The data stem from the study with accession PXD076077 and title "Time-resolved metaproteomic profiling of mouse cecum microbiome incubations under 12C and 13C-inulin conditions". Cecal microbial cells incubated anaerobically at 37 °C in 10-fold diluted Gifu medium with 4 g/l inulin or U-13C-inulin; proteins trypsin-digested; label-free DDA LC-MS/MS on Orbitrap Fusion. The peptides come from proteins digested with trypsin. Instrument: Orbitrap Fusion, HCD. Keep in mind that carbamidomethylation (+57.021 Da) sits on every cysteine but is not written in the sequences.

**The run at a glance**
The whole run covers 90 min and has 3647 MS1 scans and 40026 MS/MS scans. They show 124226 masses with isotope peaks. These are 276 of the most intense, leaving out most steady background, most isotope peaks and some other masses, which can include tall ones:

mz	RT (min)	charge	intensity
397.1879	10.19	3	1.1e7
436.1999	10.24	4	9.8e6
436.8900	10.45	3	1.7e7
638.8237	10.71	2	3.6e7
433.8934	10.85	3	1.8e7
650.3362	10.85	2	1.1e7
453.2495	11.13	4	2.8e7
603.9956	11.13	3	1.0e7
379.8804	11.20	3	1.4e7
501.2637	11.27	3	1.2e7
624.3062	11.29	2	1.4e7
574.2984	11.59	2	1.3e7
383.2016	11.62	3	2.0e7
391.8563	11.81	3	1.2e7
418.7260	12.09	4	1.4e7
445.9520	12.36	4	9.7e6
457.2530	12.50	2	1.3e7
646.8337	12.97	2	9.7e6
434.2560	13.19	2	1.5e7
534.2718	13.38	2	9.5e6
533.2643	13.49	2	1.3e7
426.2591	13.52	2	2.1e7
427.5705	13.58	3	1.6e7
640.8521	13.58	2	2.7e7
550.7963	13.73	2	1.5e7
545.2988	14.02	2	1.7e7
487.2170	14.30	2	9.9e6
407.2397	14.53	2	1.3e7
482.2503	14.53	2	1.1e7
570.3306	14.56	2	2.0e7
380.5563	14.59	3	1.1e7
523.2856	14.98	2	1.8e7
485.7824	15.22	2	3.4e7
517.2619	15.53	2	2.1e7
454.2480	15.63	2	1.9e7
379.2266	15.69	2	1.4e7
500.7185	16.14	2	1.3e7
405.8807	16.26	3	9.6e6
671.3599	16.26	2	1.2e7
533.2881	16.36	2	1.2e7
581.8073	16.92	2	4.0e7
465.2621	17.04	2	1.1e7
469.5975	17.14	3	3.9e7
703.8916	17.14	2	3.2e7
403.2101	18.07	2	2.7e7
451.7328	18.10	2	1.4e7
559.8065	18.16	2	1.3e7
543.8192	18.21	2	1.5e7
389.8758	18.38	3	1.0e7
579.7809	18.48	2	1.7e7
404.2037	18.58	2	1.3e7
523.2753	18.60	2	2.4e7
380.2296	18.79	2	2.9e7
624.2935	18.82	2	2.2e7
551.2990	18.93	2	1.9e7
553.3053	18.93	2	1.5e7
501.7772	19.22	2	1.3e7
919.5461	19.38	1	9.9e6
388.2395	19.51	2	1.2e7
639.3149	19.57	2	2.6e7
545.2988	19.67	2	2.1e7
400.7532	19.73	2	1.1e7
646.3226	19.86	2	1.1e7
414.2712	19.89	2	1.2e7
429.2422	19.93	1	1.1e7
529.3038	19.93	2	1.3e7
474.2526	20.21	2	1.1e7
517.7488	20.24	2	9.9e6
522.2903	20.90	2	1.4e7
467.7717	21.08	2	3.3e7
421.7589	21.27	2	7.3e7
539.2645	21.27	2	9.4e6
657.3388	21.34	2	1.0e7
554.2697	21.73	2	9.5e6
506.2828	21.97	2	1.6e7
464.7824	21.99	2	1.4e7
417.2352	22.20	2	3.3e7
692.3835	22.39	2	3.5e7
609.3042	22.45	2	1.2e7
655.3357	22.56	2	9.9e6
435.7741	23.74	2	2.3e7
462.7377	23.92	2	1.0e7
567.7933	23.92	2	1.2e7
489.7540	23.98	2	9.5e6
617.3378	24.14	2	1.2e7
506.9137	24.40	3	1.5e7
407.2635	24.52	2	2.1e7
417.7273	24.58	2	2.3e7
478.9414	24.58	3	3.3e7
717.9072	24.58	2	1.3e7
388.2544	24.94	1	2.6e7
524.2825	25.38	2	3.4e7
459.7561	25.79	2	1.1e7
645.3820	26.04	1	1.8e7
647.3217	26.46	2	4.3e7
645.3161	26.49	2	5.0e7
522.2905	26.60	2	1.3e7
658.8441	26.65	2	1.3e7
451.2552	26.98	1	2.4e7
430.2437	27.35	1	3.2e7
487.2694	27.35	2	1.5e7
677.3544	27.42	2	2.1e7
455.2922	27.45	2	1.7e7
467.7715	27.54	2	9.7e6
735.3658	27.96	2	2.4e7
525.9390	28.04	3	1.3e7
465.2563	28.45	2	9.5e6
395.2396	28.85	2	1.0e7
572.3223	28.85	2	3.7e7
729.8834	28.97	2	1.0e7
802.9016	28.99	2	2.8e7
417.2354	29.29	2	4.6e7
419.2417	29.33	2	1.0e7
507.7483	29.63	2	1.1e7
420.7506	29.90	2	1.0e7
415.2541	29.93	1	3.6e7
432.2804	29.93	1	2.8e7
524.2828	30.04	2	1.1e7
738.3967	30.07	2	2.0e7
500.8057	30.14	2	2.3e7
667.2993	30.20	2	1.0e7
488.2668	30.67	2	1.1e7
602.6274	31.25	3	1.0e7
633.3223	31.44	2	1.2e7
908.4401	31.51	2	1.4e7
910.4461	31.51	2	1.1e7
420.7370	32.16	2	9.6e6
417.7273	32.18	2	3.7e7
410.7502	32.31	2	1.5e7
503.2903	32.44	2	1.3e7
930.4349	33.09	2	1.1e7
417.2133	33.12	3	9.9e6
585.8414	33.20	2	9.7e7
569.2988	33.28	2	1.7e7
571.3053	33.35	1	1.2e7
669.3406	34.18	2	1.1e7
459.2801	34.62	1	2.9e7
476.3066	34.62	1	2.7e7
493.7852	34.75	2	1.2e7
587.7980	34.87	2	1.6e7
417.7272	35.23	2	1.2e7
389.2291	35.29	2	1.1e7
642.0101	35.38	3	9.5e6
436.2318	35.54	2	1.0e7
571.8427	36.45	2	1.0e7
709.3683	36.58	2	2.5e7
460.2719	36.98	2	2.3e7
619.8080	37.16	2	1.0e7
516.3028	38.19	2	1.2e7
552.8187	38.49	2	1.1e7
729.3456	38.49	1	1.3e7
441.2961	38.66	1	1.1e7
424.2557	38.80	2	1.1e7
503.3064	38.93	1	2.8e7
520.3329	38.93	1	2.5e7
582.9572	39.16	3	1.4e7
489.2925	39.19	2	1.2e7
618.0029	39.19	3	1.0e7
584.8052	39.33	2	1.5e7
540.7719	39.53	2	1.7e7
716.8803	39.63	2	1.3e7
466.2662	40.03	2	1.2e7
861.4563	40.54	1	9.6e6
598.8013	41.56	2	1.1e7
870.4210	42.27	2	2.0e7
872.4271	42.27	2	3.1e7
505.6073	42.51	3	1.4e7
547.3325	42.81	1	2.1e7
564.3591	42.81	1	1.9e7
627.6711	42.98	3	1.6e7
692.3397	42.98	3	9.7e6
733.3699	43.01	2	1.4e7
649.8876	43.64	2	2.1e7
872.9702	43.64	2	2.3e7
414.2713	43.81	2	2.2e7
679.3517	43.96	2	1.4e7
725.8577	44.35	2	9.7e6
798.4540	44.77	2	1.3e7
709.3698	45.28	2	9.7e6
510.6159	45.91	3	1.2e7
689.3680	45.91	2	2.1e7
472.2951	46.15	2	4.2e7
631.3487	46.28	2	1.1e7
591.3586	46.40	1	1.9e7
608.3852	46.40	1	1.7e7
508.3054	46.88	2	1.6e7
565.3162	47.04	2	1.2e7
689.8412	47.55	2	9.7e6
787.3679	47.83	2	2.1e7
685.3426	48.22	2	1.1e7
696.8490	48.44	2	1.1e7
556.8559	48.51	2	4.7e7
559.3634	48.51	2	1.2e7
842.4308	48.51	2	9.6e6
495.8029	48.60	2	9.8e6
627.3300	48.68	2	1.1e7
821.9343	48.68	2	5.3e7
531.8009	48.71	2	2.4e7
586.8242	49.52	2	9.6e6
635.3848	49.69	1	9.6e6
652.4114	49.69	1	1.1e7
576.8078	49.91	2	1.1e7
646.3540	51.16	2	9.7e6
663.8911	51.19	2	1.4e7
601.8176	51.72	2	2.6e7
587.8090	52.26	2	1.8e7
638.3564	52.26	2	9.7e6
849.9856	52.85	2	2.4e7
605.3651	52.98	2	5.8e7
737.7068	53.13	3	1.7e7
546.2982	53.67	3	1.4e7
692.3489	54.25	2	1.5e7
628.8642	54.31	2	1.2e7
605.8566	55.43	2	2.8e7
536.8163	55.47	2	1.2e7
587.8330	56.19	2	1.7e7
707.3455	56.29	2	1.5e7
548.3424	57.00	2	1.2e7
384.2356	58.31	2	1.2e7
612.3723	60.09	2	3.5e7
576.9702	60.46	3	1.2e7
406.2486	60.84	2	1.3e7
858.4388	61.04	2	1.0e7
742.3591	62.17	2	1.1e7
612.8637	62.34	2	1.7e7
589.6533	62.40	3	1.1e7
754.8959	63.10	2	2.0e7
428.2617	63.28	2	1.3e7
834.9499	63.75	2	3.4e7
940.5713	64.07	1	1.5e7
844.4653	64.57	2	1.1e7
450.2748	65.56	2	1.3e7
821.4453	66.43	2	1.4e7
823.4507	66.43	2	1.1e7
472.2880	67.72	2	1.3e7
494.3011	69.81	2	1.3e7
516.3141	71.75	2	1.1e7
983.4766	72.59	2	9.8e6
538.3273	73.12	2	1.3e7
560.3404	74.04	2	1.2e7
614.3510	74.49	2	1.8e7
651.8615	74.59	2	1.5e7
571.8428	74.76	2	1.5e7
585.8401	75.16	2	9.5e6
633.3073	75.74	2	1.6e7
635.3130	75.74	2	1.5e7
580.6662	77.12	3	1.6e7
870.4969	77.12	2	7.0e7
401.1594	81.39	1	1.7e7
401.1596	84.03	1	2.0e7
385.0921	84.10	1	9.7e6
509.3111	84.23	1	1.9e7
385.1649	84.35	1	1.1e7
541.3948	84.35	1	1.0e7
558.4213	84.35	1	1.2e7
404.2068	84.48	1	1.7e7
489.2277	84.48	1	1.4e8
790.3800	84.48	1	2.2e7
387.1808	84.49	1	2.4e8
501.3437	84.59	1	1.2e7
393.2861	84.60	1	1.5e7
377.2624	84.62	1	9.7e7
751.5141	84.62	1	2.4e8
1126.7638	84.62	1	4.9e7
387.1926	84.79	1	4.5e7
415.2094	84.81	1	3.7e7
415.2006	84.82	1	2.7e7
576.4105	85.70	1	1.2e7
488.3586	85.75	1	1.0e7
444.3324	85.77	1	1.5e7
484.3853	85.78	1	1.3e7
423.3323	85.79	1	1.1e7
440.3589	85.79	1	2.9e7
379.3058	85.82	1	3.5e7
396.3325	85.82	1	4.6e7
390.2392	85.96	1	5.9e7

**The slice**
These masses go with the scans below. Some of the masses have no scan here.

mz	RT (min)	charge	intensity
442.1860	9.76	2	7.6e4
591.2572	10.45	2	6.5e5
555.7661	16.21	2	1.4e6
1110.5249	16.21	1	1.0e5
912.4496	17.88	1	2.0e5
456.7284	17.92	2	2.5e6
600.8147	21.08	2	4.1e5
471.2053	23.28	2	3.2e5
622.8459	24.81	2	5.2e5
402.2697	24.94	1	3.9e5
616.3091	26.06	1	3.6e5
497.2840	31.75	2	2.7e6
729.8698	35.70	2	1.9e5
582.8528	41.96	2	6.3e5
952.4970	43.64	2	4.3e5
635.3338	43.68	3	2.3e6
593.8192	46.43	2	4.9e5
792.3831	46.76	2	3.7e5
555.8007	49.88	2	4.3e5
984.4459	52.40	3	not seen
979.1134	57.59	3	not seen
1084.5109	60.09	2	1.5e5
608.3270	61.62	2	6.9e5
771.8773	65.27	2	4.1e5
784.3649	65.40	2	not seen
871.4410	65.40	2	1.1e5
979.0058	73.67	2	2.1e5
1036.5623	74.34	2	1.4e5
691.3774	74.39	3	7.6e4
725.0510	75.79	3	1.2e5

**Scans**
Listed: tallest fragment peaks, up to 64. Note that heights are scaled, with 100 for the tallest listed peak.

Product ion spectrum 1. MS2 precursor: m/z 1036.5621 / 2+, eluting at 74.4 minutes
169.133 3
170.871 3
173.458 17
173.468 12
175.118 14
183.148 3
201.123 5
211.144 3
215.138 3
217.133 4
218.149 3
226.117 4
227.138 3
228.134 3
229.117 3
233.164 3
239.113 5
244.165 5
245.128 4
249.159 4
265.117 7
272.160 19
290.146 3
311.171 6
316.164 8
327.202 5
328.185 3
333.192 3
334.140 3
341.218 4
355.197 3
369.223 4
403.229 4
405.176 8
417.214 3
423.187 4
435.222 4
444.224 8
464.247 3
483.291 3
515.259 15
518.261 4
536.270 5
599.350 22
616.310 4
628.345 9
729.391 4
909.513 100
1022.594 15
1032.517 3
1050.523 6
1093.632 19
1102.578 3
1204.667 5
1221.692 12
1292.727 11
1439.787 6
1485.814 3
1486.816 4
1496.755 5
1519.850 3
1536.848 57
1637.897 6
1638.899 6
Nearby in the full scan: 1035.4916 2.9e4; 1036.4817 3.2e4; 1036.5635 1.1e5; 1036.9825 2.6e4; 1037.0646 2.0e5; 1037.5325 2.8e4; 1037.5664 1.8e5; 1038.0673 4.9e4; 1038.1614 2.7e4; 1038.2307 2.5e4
Assignment: SAIYTPFAQAIPNVPVIDR, 99%
Fragment matches:
175.118	y1
183.148	internal-IP-CO
201.123	internal-ID-CO
211.144	internal-IP
217.133	internal-PF-CO
229.117	internal-ID
244.165	a3
245.128	internal-PF
265.117	internal-YT
272.160	b3
290.146	y2
311.171	internal-PNV
316.164	internal-PFA
328.185	internal-VID
403.229	y3
417.214	b4-H2O
435.222	b4
444.224	internal-PFAQ
515.259	internal-PFAQA
518.261	b5-H2O
536.270	b5
599.350	y5
628.345	internal-PFAQAI
909.513	y8
1022.594	y9
1032.517	b10-H2O
1050.523	b10
1093.632	y10
1204.667	y11-NH3
1221.692	y11
1292.727	y12
1439.787	y13
1536.848	y14
1637.897	y15
1638.899	y15 isotope

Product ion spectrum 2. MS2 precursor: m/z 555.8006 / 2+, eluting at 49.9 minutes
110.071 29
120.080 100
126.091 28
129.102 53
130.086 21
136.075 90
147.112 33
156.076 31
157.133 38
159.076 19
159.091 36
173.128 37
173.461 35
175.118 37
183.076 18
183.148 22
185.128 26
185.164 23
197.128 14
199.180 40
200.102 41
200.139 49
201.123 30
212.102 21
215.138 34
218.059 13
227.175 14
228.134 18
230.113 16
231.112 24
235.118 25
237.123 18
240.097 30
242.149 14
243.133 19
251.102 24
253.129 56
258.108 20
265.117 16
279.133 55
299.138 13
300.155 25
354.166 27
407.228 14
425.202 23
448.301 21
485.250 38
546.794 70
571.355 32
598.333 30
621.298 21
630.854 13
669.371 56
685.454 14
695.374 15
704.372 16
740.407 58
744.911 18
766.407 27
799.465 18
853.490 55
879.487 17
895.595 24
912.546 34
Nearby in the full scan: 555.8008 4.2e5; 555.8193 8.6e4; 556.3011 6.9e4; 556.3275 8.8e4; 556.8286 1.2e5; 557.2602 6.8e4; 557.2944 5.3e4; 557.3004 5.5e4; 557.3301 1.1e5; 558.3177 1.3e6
Assignment: EQLAAIFYR, 99%
Fragment matches:
120.080	immonium F
136.075	immonium Y
175.118	y1
230.113	a2
240.097	b2-H2O
258.108	b2
354.166	b3-NH3
425.202	b4-NH3
485.250	y3
546.794	parent-H2O^2+
598.333	y4
669.371	y5
740.407	y6
853.490	y7

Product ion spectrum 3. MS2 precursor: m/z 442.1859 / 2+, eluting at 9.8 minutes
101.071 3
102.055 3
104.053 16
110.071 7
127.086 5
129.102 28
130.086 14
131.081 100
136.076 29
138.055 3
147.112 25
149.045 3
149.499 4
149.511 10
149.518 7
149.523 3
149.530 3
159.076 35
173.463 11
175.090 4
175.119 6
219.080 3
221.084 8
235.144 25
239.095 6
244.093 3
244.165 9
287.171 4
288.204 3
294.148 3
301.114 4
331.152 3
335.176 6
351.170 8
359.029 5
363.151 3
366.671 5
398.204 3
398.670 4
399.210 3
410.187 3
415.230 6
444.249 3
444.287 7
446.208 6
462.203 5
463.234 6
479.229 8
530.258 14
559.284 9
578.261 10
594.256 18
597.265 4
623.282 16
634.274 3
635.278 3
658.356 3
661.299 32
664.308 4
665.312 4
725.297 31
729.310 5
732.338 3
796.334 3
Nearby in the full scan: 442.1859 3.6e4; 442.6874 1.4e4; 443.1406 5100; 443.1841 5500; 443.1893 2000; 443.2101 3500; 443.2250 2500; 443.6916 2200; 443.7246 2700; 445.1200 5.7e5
Assignment: SAMDQGM[+15.9949]K, 90% or SAM[+15.9949]DQGMK, 5%
Localization is not certain.
Fragment matches for the leading candidate:
101.071	immonium Q
104.053	immonium M
129.102	y1-H2O
130.086	y1-NH3
131.081	a2
147.112	y1
159.076	b2
244.093	internal-DQ
287.171	y3-CH4SO
294.148	y2
301.114	internal-DQG
331.152	y6-CH4SO^2+
351.170	y3
363.151	y6^2+
366.671	y7-CH4SO^2+
398.670	y7^2+
410.187	parent-CH4SO^2+
415.230	y4-CH4SO
462.203	y4-NH3
479.229	y4
530.258	y5-CH4SO
594.256	y5
661.299	y6-CH4SO
725.297	y6
732.338	y7-CH4SO
796.334	y7

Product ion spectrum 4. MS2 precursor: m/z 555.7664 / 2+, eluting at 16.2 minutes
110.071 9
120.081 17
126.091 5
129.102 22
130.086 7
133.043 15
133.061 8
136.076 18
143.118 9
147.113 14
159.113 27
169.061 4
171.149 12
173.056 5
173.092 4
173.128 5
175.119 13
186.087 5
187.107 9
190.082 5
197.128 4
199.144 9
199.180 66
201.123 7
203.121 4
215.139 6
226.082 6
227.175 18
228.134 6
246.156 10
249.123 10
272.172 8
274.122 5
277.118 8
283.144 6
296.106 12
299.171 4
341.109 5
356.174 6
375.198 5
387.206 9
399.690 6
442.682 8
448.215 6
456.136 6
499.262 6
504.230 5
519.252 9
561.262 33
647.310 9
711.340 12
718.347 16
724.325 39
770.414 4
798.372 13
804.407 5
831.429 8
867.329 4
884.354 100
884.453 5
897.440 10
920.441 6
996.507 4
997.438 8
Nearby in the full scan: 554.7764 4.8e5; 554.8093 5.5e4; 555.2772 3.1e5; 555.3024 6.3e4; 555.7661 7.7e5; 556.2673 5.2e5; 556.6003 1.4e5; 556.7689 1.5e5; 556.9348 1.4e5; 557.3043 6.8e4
Assignment: LICYGEEAR, 99%
Fragment matches:
133.043	immonium C(cam)
136.076	immonium Y
175.119	y1
199.180	a2
227.175	b2
246.156	y2
274.122	internal-IC
375.198	y3
387.206	b3
442.682	y7^2+
561.262	y5
724.325	y6
867.329	y7-NH3
884.354	y7
997.438	y8

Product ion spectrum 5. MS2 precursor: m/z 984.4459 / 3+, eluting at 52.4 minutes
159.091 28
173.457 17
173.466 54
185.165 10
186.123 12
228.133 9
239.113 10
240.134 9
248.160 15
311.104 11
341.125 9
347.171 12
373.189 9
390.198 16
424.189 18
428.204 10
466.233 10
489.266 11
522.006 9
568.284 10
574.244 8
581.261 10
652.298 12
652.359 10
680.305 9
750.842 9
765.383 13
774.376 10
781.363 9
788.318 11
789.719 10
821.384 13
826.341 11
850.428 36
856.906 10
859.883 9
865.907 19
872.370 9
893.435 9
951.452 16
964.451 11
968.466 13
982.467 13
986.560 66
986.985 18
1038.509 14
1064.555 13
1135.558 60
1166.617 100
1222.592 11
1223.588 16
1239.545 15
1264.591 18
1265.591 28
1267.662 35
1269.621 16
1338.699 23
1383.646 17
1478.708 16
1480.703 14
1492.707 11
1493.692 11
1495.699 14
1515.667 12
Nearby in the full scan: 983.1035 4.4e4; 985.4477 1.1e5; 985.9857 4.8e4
Assignment: M[+15.9949]YIANATGCSSIWGNSSPSTPYTVNEK, 90%
Fragment matches:
159.091	immonium W
311.104	b2
390.198	y3
424.189	b3
489.266	y4
568.284	y10^2+
680.305	b6
774.376	b8-CH4SO
850.428	y7
968.466	y18-H2O^2+
1038.509	y9
1135.558	y10
1222.592	y11
1223.588	y11 isotope
1480.703	y14

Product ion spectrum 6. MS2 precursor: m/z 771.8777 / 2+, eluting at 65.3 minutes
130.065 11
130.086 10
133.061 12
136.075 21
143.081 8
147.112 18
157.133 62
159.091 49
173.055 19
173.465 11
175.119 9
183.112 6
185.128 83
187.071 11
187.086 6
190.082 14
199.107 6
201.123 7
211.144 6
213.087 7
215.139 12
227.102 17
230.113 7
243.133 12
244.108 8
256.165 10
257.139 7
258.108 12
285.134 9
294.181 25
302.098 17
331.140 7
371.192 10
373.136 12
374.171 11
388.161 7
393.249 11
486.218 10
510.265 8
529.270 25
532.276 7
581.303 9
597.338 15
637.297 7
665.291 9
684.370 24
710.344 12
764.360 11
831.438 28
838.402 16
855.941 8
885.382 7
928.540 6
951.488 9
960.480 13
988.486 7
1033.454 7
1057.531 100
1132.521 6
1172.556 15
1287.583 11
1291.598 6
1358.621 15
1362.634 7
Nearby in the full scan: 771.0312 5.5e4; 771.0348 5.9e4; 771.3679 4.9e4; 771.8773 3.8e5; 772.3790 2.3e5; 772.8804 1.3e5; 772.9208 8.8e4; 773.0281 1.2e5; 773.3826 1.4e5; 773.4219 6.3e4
Assignment: LAADDPEFSGFVFK, 99%
Fragment matches:
130.086	y1-NH3
143.081	internal-AA
147.112	y1
157.133	a2
185.128	b2
187.071	internal-AD
199.107	internal-PE-CO
213.087	internal-DP
227.102	internal-PE
256.165	b3
258.108	internal-AAD
294.181	y2
302.098	internal-ADD
371.192	b4
373.136	internal-AADD
374.171	internal-PEF
393.249	y3
486.218	b5
529.270	y9^2+
597.338	y5
665.291	internal-PEFSGF
684.370	y6
831.438	y7
960.480	y8
1057.531	y9
1172.556	y10
1287.583	y11
1358.621	y12

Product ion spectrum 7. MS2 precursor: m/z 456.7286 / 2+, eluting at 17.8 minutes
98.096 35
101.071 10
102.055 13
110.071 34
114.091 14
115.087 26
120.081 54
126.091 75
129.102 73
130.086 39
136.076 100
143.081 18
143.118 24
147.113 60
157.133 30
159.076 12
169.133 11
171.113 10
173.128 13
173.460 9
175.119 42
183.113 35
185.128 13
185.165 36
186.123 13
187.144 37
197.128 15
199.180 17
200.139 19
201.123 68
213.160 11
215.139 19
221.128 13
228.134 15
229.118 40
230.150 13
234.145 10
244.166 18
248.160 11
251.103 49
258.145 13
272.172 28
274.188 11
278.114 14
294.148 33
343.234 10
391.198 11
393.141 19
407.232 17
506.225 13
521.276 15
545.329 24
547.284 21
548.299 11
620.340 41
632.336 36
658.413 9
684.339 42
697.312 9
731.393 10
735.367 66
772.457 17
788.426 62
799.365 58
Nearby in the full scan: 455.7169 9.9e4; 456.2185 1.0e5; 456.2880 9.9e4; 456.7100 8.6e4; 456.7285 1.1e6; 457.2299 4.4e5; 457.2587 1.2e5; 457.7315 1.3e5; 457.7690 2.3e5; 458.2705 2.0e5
Assignment: LDYNLM[+15.9949]K, 99%
Fragment matches:
129.102	y1-H2O
130.086	y1-NH3
136.076	immonium Y
147.113	y1
201.123	a2
229.118	b2
230.150	y2-CH4SO
294.148	y2
343.234	y3-CH4SO
391.198	internal-YNL
393.141	internal-DYN
407.232	y3
506.225	b4
521.276	y4
620.340	y5-CH4SO
684.339	y5
735.367	y6-CH4SO
799.365	y6

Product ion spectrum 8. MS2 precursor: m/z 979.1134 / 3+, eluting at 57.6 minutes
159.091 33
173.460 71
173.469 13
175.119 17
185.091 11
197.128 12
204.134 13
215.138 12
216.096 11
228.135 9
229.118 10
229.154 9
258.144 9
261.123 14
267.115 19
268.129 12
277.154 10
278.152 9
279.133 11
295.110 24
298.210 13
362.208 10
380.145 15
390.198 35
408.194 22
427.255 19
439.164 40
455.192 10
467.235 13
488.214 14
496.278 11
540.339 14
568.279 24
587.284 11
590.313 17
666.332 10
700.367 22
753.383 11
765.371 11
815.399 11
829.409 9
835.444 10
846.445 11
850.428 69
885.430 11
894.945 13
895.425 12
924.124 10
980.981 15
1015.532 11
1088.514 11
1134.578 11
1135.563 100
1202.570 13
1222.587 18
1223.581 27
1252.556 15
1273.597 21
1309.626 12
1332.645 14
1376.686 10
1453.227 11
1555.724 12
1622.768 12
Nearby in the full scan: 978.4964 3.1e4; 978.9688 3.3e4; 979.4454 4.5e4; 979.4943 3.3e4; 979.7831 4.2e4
Compared with scan 5, this peptide measures about 16.00 Da lighter. Shared peaks include scan 5's y3, y7, y10, y10^2+ and y11. Shifted by that mass: that scan's b2 to 295.110, b3 to 408.194.
Assignment: MYIANATGCSSIWGNSSPSTPYTVNEK, 90%
Fragment matches:
159.091	immonium W
258.144	y2-H2O
267.115	a2
295.110	b2
390.198	y3
408.194	b3
467.235	y8-H2O^2+
568.279	y10^2+
590.313	y5
753.383	y6
850.428	y7
1135.563	y10
1222.587	y11
1309.626	y12

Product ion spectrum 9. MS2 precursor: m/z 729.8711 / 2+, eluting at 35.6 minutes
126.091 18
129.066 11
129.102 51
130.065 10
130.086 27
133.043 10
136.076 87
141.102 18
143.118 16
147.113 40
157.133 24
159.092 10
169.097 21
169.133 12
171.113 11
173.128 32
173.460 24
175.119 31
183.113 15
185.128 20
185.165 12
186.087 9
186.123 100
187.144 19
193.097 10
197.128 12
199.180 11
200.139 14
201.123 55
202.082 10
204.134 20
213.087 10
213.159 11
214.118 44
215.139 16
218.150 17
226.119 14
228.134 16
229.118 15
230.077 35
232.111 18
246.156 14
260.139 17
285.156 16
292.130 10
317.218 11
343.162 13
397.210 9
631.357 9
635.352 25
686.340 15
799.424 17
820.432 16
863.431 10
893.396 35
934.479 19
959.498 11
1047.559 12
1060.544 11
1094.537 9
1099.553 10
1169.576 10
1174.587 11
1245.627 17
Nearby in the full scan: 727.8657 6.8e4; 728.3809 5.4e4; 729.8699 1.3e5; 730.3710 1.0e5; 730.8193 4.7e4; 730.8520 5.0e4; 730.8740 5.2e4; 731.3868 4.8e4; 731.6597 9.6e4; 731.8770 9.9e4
Assignment: NVANTDNVNWIAK, 99%
Fragment matches:
129.102	y1-H2O
130.086	y1-NH3
147.113	y1
159.092	immonium W
186.123	a2
200.139	y2-H2O
201.123	y2-NH3
214.118	b2
218.150	y2
285.156	b3
631.357	y5
959.498	y8
1060.544	y9
1174.587	y10
1245.627	y11

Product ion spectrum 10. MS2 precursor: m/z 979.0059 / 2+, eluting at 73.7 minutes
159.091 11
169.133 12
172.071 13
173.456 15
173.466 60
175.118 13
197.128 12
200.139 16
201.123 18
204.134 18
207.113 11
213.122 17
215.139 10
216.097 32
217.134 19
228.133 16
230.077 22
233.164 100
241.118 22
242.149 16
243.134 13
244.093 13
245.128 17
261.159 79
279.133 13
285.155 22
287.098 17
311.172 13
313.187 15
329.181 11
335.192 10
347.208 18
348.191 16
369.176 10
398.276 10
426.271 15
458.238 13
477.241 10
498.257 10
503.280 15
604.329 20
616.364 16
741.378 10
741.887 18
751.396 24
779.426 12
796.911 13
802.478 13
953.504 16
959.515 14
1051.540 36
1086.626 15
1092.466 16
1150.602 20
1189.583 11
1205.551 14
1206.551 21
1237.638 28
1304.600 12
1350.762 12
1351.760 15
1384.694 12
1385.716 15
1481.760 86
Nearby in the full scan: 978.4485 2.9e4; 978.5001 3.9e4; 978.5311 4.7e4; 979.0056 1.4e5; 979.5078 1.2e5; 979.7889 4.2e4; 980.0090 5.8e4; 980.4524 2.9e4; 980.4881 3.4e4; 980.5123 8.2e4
Assignment: FLSQPFSVATQFTGLEGK, 99%
Fragment matches:
201.123	internal-LS
204.134	y2
215.139	internal-LE-CO
216.097	internal-SQ
217.134	internal-PF-CO
233.164	a2
243.134	internal-LE
245.128	internal-PF
261.159	b2
311.172	internal-LSQ-H2O
329.181	internal-LSQ
348.191	b3
458.238	b4-H2O
503.280	y5
604.329	y6
741.378	y14^2+
751.396	y7
1051.540	y10
1150.602	y11
1189.583	b11-NH3
1237.638	y12
1481.760	y14

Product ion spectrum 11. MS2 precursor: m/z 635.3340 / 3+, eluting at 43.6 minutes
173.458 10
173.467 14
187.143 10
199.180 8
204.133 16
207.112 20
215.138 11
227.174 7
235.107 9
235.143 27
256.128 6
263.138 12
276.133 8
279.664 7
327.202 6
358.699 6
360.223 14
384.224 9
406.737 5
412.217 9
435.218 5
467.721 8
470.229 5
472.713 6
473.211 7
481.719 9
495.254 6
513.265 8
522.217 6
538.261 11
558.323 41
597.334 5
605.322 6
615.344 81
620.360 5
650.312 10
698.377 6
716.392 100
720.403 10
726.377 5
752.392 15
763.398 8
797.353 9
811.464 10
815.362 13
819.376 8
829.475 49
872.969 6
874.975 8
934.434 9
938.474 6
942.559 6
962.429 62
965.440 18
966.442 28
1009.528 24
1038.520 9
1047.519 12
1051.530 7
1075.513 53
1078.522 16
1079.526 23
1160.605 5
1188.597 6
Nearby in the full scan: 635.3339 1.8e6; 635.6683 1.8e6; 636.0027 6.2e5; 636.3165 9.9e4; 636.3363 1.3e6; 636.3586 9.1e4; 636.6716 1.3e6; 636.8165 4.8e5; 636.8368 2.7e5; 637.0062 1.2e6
Assignment: DSNRPTGSFLLTGPTGVGK, 99%
Fragment matches:
187.143	internal-LT-CO
199.180	internal-LL-CO
204.133	y2
207.112	internal-SF-CO
215.138	internal-LT
227.174	internal-LL
235.107	internal-SF
256.128	internal-PTG
279.664	y6^2+
358.699	y8^2+
360.223	y4
412.217	internal-PTGVG
472.713	b9-H2O^2+
473.211	b4
481.719	b9^2+
538.261	b10^2+
558.323	y6
597.334	y7-H2O
615.344	y7
698.377	y8-H2O
716.392	y8
797.353	b8-H2O
811.464	y9-H2O
815.362	b8
829.475	y9
934.434	a9
942.559	y10
962.429	b9
1047.519	a10
1075.513	b10
1160.605	a11
1188.597	b11

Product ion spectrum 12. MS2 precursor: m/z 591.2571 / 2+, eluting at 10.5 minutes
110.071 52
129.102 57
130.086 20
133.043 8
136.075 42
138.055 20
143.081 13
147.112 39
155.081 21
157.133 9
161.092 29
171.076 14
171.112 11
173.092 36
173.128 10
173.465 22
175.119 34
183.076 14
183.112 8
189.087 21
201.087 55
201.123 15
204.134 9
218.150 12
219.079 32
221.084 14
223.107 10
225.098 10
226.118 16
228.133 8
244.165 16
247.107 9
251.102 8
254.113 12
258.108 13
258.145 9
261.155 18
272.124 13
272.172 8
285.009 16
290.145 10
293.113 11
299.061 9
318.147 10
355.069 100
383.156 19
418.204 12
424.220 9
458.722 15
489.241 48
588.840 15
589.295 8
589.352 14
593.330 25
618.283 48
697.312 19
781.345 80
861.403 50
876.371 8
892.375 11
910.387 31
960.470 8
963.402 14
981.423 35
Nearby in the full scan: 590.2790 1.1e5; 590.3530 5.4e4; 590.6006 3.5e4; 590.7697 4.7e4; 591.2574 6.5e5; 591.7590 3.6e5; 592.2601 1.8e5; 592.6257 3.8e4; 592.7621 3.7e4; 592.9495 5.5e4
Assignment: EAAEYEAQDR, 99%
Fragment matches:
136.075	immonium Y
173.092	a2
175.119	y1
183.076	b2-H2O
201.087	b2
254.113	b3-H2O
272.124	b3
290.145	y2
383.156	b4-H2O
418.204	y3
489.241	y4
618.283	y5
781.345	y6
892.375	b8
910.387	y7
981.423	y8

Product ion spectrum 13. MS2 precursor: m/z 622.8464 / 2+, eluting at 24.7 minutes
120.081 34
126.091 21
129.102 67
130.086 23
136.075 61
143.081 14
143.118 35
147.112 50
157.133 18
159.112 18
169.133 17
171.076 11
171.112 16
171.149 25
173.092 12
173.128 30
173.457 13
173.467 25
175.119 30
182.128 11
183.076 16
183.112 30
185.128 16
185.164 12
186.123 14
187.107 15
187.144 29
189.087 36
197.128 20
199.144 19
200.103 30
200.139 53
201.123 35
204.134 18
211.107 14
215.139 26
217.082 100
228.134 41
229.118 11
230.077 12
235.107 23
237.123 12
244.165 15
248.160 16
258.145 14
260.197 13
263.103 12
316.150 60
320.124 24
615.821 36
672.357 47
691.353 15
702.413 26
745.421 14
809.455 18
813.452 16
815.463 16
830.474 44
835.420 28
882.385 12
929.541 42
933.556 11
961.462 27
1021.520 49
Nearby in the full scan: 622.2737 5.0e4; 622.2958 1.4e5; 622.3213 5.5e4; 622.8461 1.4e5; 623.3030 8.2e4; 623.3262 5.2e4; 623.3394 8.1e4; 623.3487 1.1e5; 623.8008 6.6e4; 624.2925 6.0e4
Assignment: SEVVQVQNITK, 99%
Fragment matches:
129.102	y1-H2O
130.086	y1-NH3
147.112	y1
189.087	a2
217.082	b2
248.160	y2
316.150	b3
702.413	y6
813.452	y7-NH3
830.474	y7
929.541	y8

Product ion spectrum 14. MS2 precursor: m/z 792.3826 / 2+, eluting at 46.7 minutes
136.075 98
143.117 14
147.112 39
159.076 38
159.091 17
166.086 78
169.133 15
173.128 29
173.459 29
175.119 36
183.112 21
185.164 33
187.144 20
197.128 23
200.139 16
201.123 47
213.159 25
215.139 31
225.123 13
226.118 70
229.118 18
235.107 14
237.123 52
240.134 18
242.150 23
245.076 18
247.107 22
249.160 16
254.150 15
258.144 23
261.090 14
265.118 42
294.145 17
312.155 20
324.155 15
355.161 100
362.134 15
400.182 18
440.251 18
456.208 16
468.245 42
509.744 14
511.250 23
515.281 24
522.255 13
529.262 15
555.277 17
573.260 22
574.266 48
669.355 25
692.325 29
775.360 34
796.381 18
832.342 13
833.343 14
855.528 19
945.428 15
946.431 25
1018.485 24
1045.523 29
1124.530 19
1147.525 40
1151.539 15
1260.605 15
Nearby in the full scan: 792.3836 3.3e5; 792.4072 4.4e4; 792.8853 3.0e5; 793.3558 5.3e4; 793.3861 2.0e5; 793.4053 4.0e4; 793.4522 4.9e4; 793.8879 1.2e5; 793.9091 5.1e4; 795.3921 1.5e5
Assignment: VGDKEYTPQEISAF, 99%
Fragment matches:
136.075	immonium Y
166.086	y1
237.123	y2
324.155	y3
355.161	internal-PQE
456.208	internal-TPQE
468.245	internal-PQEI
509.744	b9^2+
511.250	b5-H2O
522.255	internal-KEYT
529.262	b5
555.277	internal-PQEIS
574.266	b10^2+
692.325	b6
775.360	b7-H2O
1018.485	b9
1147.525	b10
1260.605	b11

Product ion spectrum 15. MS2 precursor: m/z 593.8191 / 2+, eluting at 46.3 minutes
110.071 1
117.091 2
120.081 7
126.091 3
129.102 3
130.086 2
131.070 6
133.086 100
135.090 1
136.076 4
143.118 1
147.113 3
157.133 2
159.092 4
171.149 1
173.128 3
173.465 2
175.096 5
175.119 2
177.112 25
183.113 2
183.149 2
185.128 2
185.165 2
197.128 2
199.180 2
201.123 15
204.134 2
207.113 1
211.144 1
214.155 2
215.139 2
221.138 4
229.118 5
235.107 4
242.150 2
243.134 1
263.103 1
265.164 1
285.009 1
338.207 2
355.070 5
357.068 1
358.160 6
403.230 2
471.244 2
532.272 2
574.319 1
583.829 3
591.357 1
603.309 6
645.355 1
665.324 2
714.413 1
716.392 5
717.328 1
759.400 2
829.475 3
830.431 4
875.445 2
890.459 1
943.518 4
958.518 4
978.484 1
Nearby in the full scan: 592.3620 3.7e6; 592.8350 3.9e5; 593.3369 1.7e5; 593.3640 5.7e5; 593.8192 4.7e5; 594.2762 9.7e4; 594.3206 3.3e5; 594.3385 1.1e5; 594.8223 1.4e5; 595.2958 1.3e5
Assignment: DIELLAEAQGK, 99%
Fragment matches:
129.102	y1-H2O
130.086	y1-NH3
147.113	y1
201.123	a2
204.134	y2
229.118	b2
358.160	b3
403.230	y4
471.244	b4
532.272	y5
603.309	y6
716.392	y7
829.475	y8
958.518	y9

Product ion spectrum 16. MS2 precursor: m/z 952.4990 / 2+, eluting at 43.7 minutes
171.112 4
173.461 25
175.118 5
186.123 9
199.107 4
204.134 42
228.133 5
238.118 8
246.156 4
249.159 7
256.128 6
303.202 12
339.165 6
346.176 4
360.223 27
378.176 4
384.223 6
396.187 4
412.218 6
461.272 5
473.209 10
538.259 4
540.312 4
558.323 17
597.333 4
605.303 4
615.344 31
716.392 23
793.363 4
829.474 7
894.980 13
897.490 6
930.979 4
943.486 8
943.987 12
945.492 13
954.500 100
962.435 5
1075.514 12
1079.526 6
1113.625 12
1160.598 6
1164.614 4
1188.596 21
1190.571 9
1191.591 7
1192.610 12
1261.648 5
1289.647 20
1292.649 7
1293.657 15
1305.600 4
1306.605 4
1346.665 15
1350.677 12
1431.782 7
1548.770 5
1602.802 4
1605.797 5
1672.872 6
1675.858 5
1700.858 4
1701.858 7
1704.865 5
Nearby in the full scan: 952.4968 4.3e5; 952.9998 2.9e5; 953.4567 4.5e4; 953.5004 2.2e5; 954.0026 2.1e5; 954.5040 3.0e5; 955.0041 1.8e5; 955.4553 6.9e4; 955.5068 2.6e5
Same neutral mass as scan 11, at another charge and at about the same time. Shared peaks include scan 11's b10^2+, b11, y2, y4, y6, y7, y8 and y9.
Assignment: DSNRPTGSFLLTGPTGVGK, 99%
Fragment matches:
171.112	internal-PT-CO
186.123	y2-H2O
199.107	internal-PT
204.134	y2
238.118	internal-PTG-H2O
256.128	internal-PTG
303.202	y3
360.223	y4
412.218	internal-PTGVG
461.272	y5
473.209	b4
538.259	b10^2+
540.312	y6-H2O
558.323	y6
597.333	y7-H2O
615.344	y7
716.392	y8
829.474	y9
894.980	y18^2+
943.486	parent-H2O^2+
943.987	parent-NH3^2+
962.435	b9
1075.514	b10
1160.598	a11
1188.596	b11
1261.648	a12
1289.647	b12
1346.665	b13
1431.782	y15
1700.858	b17
1701.858	b17 isotope

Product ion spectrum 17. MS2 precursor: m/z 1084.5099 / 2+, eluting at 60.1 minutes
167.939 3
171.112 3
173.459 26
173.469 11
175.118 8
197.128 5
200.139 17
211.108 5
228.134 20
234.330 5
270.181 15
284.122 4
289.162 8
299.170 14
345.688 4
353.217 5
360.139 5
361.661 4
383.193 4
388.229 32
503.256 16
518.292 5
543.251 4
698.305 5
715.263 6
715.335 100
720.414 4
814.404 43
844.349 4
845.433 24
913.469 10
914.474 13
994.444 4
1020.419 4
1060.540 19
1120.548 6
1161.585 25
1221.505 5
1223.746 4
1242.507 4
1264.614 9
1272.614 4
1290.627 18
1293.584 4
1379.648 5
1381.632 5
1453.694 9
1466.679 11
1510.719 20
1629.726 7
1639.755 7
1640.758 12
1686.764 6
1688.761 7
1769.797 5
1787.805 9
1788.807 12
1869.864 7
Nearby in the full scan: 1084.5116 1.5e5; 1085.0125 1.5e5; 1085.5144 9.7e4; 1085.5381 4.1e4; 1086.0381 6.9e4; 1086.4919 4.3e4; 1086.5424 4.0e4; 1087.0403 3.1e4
Assignment: not identified

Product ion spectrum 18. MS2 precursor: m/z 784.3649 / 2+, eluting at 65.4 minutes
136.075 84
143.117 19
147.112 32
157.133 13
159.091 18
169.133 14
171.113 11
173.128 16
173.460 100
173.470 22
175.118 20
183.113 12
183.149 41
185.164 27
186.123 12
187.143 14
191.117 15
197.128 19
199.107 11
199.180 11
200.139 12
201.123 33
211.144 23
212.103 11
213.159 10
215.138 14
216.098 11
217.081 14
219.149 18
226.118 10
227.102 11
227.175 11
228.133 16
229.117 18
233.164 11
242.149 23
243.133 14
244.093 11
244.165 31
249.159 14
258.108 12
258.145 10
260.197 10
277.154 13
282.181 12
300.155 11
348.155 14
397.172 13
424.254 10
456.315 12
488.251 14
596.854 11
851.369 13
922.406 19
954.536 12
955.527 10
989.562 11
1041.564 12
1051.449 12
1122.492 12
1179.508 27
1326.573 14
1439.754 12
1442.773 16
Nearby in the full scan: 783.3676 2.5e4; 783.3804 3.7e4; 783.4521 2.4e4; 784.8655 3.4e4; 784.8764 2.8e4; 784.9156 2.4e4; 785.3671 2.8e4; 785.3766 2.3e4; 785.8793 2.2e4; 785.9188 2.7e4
Assignment: AGIFGAEAWTEEMR, 90%
Fragment matches:
159.091	immonium W
175.118	y1
242.149	b3
851.369	y6
922.406	y7
1051.449	y8
1122.492	y9
1179.508	y10
1326.573	y11

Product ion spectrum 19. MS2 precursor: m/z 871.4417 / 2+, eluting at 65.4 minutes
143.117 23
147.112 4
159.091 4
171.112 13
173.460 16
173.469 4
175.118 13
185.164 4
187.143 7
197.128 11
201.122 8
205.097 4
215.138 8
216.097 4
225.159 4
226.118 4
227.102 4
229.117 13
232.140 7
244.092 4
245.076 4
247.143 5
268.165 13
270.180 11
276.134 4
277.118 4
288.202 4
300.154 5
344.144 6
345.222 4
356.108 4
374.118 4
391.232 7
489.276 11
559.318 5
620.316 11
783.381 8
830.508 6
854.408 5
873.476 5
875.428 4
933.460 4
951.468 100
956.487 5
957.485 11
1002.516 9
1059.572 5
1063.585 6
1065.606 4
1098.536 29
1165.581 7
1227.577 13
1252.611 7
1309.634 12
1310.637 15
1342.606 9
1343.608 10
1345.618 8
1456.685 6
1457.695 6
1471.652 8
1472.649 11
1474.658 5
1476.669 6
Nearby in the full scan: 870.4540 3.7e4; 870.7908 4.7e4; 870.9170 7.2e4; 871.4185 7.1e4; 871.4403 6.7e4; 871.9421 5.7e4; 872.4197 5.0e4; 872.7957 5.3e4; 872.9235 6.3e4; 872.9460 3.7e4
Assignment: LTAFGSYENTVAALER, 75% or LTAFGSYENTVAAIER, 25%
The I/L forms fit the peaks equally well.
Fragment matches for the leading candidate:
175.118	y1
187.143	a2
197.128	b2-H2O
215.138	b2
268.165	b3-H2O
559.318	y5
873.476	y8
1002.516	y9
1165.581	y10
1252.611	y11
1309.634	y12
1310.637	y12 isotope
Probably co-isolated: GIVEDEFPAYMGSIGR (2+, m/z 870.92): b2 171.112, y2 232.140, b3 270.180, y3 345.222, y5 489.276, y6 620.316, y7 783.381, y9 951.468, y10 1098.536, y11 1227.577, y12 1342.606, y13 1471.652

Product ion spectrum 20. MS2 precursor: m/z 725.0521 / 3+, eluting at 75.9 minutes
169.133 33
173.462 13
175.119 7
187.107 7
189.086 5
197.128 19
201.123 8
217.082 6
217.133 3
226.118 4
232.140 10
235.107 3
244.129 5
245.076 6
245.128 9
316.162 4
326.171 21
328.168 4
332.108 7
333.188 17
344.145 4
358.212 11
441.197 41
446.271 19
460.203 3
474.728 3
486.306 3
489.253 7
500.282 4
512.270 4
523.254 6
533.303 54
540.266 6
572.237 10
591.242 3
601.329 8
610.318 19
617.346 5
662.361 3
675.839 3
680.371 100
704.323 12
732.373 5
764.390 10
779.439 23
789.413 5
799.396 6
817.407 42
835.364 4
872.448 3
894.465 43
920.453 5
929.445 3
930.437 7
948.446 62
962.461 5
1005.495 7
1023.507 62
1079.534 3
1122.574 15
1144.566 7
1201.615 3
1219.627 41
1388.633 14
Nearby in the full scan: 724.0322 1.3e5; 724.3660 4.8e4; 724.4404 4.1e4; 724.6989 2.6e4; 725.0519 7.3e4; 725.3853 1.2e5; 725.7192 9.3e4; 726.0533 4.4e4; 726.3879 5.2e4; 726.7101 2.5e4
Assignment: unassigned

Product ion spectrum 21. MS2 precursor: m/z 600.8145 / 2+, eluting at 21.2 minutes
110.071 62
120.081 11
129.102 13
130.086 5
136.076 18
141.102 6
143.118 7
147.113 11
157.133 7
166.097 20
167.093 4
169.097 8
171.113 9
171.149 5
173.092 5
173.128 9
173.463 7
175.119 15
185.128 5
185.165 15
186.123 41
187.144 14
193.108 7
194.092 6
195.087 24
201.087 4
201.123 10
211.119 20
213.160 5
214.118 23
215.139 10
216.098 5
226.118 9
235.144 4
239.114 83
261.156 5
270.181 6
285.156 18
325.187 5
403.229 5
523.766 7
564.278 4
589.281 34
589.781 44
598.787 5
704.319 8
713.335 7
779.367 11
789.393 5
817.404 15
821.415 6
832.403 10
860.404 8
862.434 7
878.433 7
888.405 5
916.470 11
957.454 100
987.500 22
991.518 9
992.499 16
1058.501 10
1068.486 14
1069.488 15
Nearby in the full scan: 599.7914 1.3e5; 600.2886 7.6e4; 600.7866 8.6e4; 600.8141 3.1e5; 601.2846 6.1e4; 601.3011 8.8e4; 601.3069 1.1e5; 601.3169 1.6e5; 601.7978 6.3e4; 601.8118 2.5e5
Assignment: NVAVLDADAANK, 99%
Fragment matches:
129.102	y1-H2O
130.086	y1-NH3
147.113	y1
186.123	a2
214.118	b2
261.156	y2
285.156	b3
403.229	y4
704.319	y7
817.404	y8
916.470	y9
987.500	y10

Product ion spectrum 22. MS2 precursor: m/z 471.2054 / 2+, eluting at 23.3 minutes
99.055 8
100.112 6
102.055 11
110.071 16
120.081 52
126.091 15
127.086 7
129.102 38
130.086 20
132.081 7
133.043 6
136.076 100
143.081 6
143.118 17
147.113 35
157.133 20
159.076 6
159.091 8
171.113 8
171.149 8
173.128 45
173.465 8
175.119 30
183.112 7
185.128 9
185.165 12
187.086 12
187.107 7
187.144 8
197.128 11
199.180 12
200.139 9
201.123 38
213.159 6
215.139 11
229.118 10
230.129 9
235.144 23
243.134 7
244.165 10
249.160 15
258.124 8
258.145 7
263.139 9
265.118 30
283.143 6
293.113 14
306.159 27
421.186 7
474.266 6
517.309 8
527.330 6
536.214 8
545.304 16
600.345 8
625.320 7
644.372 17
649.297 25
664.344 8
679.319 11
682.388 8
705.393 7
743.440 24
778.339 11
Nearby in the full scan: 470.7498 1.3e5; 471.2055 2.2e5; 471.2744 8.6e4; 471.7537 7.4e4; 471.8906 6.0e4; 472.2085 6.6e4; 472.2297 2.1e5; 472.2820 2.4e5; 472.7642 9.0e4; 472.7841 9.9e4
Assignment: YEIDDMR, 99%
Fragment matches:
102.055	immonium E
136.076	immonium Y
175.119	y1
265.118	a2
293.113	b2
306.159	y2
421.186	y3
536.214	y4
649.297	y5
778.339	y6

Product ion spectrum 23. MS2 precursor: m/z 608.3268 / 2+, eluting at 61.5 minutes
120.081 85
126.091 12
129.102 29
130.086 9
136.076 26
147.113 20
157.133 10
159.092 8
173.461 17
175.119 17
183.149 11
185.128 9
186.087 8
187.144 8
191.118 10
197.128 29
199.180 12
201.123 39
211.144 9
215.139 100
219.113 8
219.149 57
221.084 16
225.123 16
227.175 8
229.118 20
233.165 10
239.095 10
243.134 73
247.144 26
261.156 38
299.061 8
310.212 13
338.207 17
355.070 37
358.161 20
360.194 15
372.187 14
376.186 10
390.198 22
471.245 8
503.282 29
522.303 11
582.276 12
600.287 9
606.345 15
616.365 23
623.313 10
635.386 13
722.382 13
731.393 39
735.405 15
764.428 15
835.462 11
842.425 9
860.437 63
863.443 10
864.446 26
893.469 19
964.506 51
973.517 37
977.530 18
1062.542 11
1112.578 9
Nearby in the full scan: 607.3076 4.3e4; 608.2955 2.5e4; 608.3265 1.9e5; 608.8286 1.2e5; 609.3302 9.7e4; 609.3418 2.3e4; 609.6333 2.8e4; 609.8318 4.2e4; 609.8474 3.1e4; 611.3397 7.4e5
Assignment: ELIEDILENK, 99%
Fragment matches:
129.102	y1-H2O
130.086	y1-NH3
147.113	y1
215.139	a2
225.123	b2-H2O
243.134	b2
261.156	y2
338.207	b3-H2O
358.161	internal-IED
372.187	y3-H2O
390.198	y3
471.245	internal-LIED
503.282	y4
582.276	b5-H2O
600.287	b5
616.365	y5
731.393	y6
842.425	y7-H2O
860.437	y7
973.517	y8

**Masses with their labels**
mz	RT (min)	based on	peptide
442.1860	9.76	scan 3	SAMDQGM[+15.9949]K (site uncertain)
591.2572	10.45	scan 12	EAAEYEAQDR
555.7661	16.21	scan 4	LICYGEEAR
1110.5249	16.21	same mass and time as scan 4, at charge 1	LICYGEEAR
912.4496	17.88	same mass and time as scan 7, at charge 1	LDYNLM[+15.9949]K
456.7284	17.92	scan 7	LDYNLM[+15.9949]K
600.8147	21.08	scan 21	NVAVLDADAANK
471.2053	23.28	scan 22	YEIDDMR
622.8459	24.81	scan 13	SEVVQVQNITK
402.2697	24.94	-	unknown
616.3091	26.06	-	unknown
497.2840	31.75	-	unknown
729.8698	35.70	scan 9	NVANTDNVNWIAK
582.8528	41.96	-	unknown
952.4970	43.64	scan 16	DSNRPTGSFLLTGPTGVGK
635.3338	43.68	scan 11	DSNRPTGSFLLTGPTGVGK
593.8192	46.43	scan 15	DIELLAEAQGK
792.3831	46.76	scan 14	VGDKEYTPQEISAF
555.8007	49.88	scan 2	EQLAAIFYR
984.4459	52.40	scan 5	M[+15.9949]YIANATGCSSIWGNSSPSTPYTVNEK
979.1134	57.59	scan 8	MYIANATGCSSIWGNSSPSTPYTVNEK
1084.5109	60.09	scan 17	unknown
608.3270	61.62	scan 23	ELIEDILENK
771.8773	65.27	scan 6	LAADDPEFSGFVFK
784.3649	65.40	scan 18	AGIFGAEAWTEEMR
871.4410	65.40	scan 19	LTAFGSYENTVAALER (I or L uncertain)
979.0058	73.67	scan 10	FLSQPFSVATQFTGLEGK
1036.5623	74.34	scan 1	SAIYTPFAQAIPNVPVIDR
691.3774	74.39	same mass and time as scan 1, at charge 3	SAIYTPFAQAIPNVPVIDR
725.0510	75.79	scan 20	unknown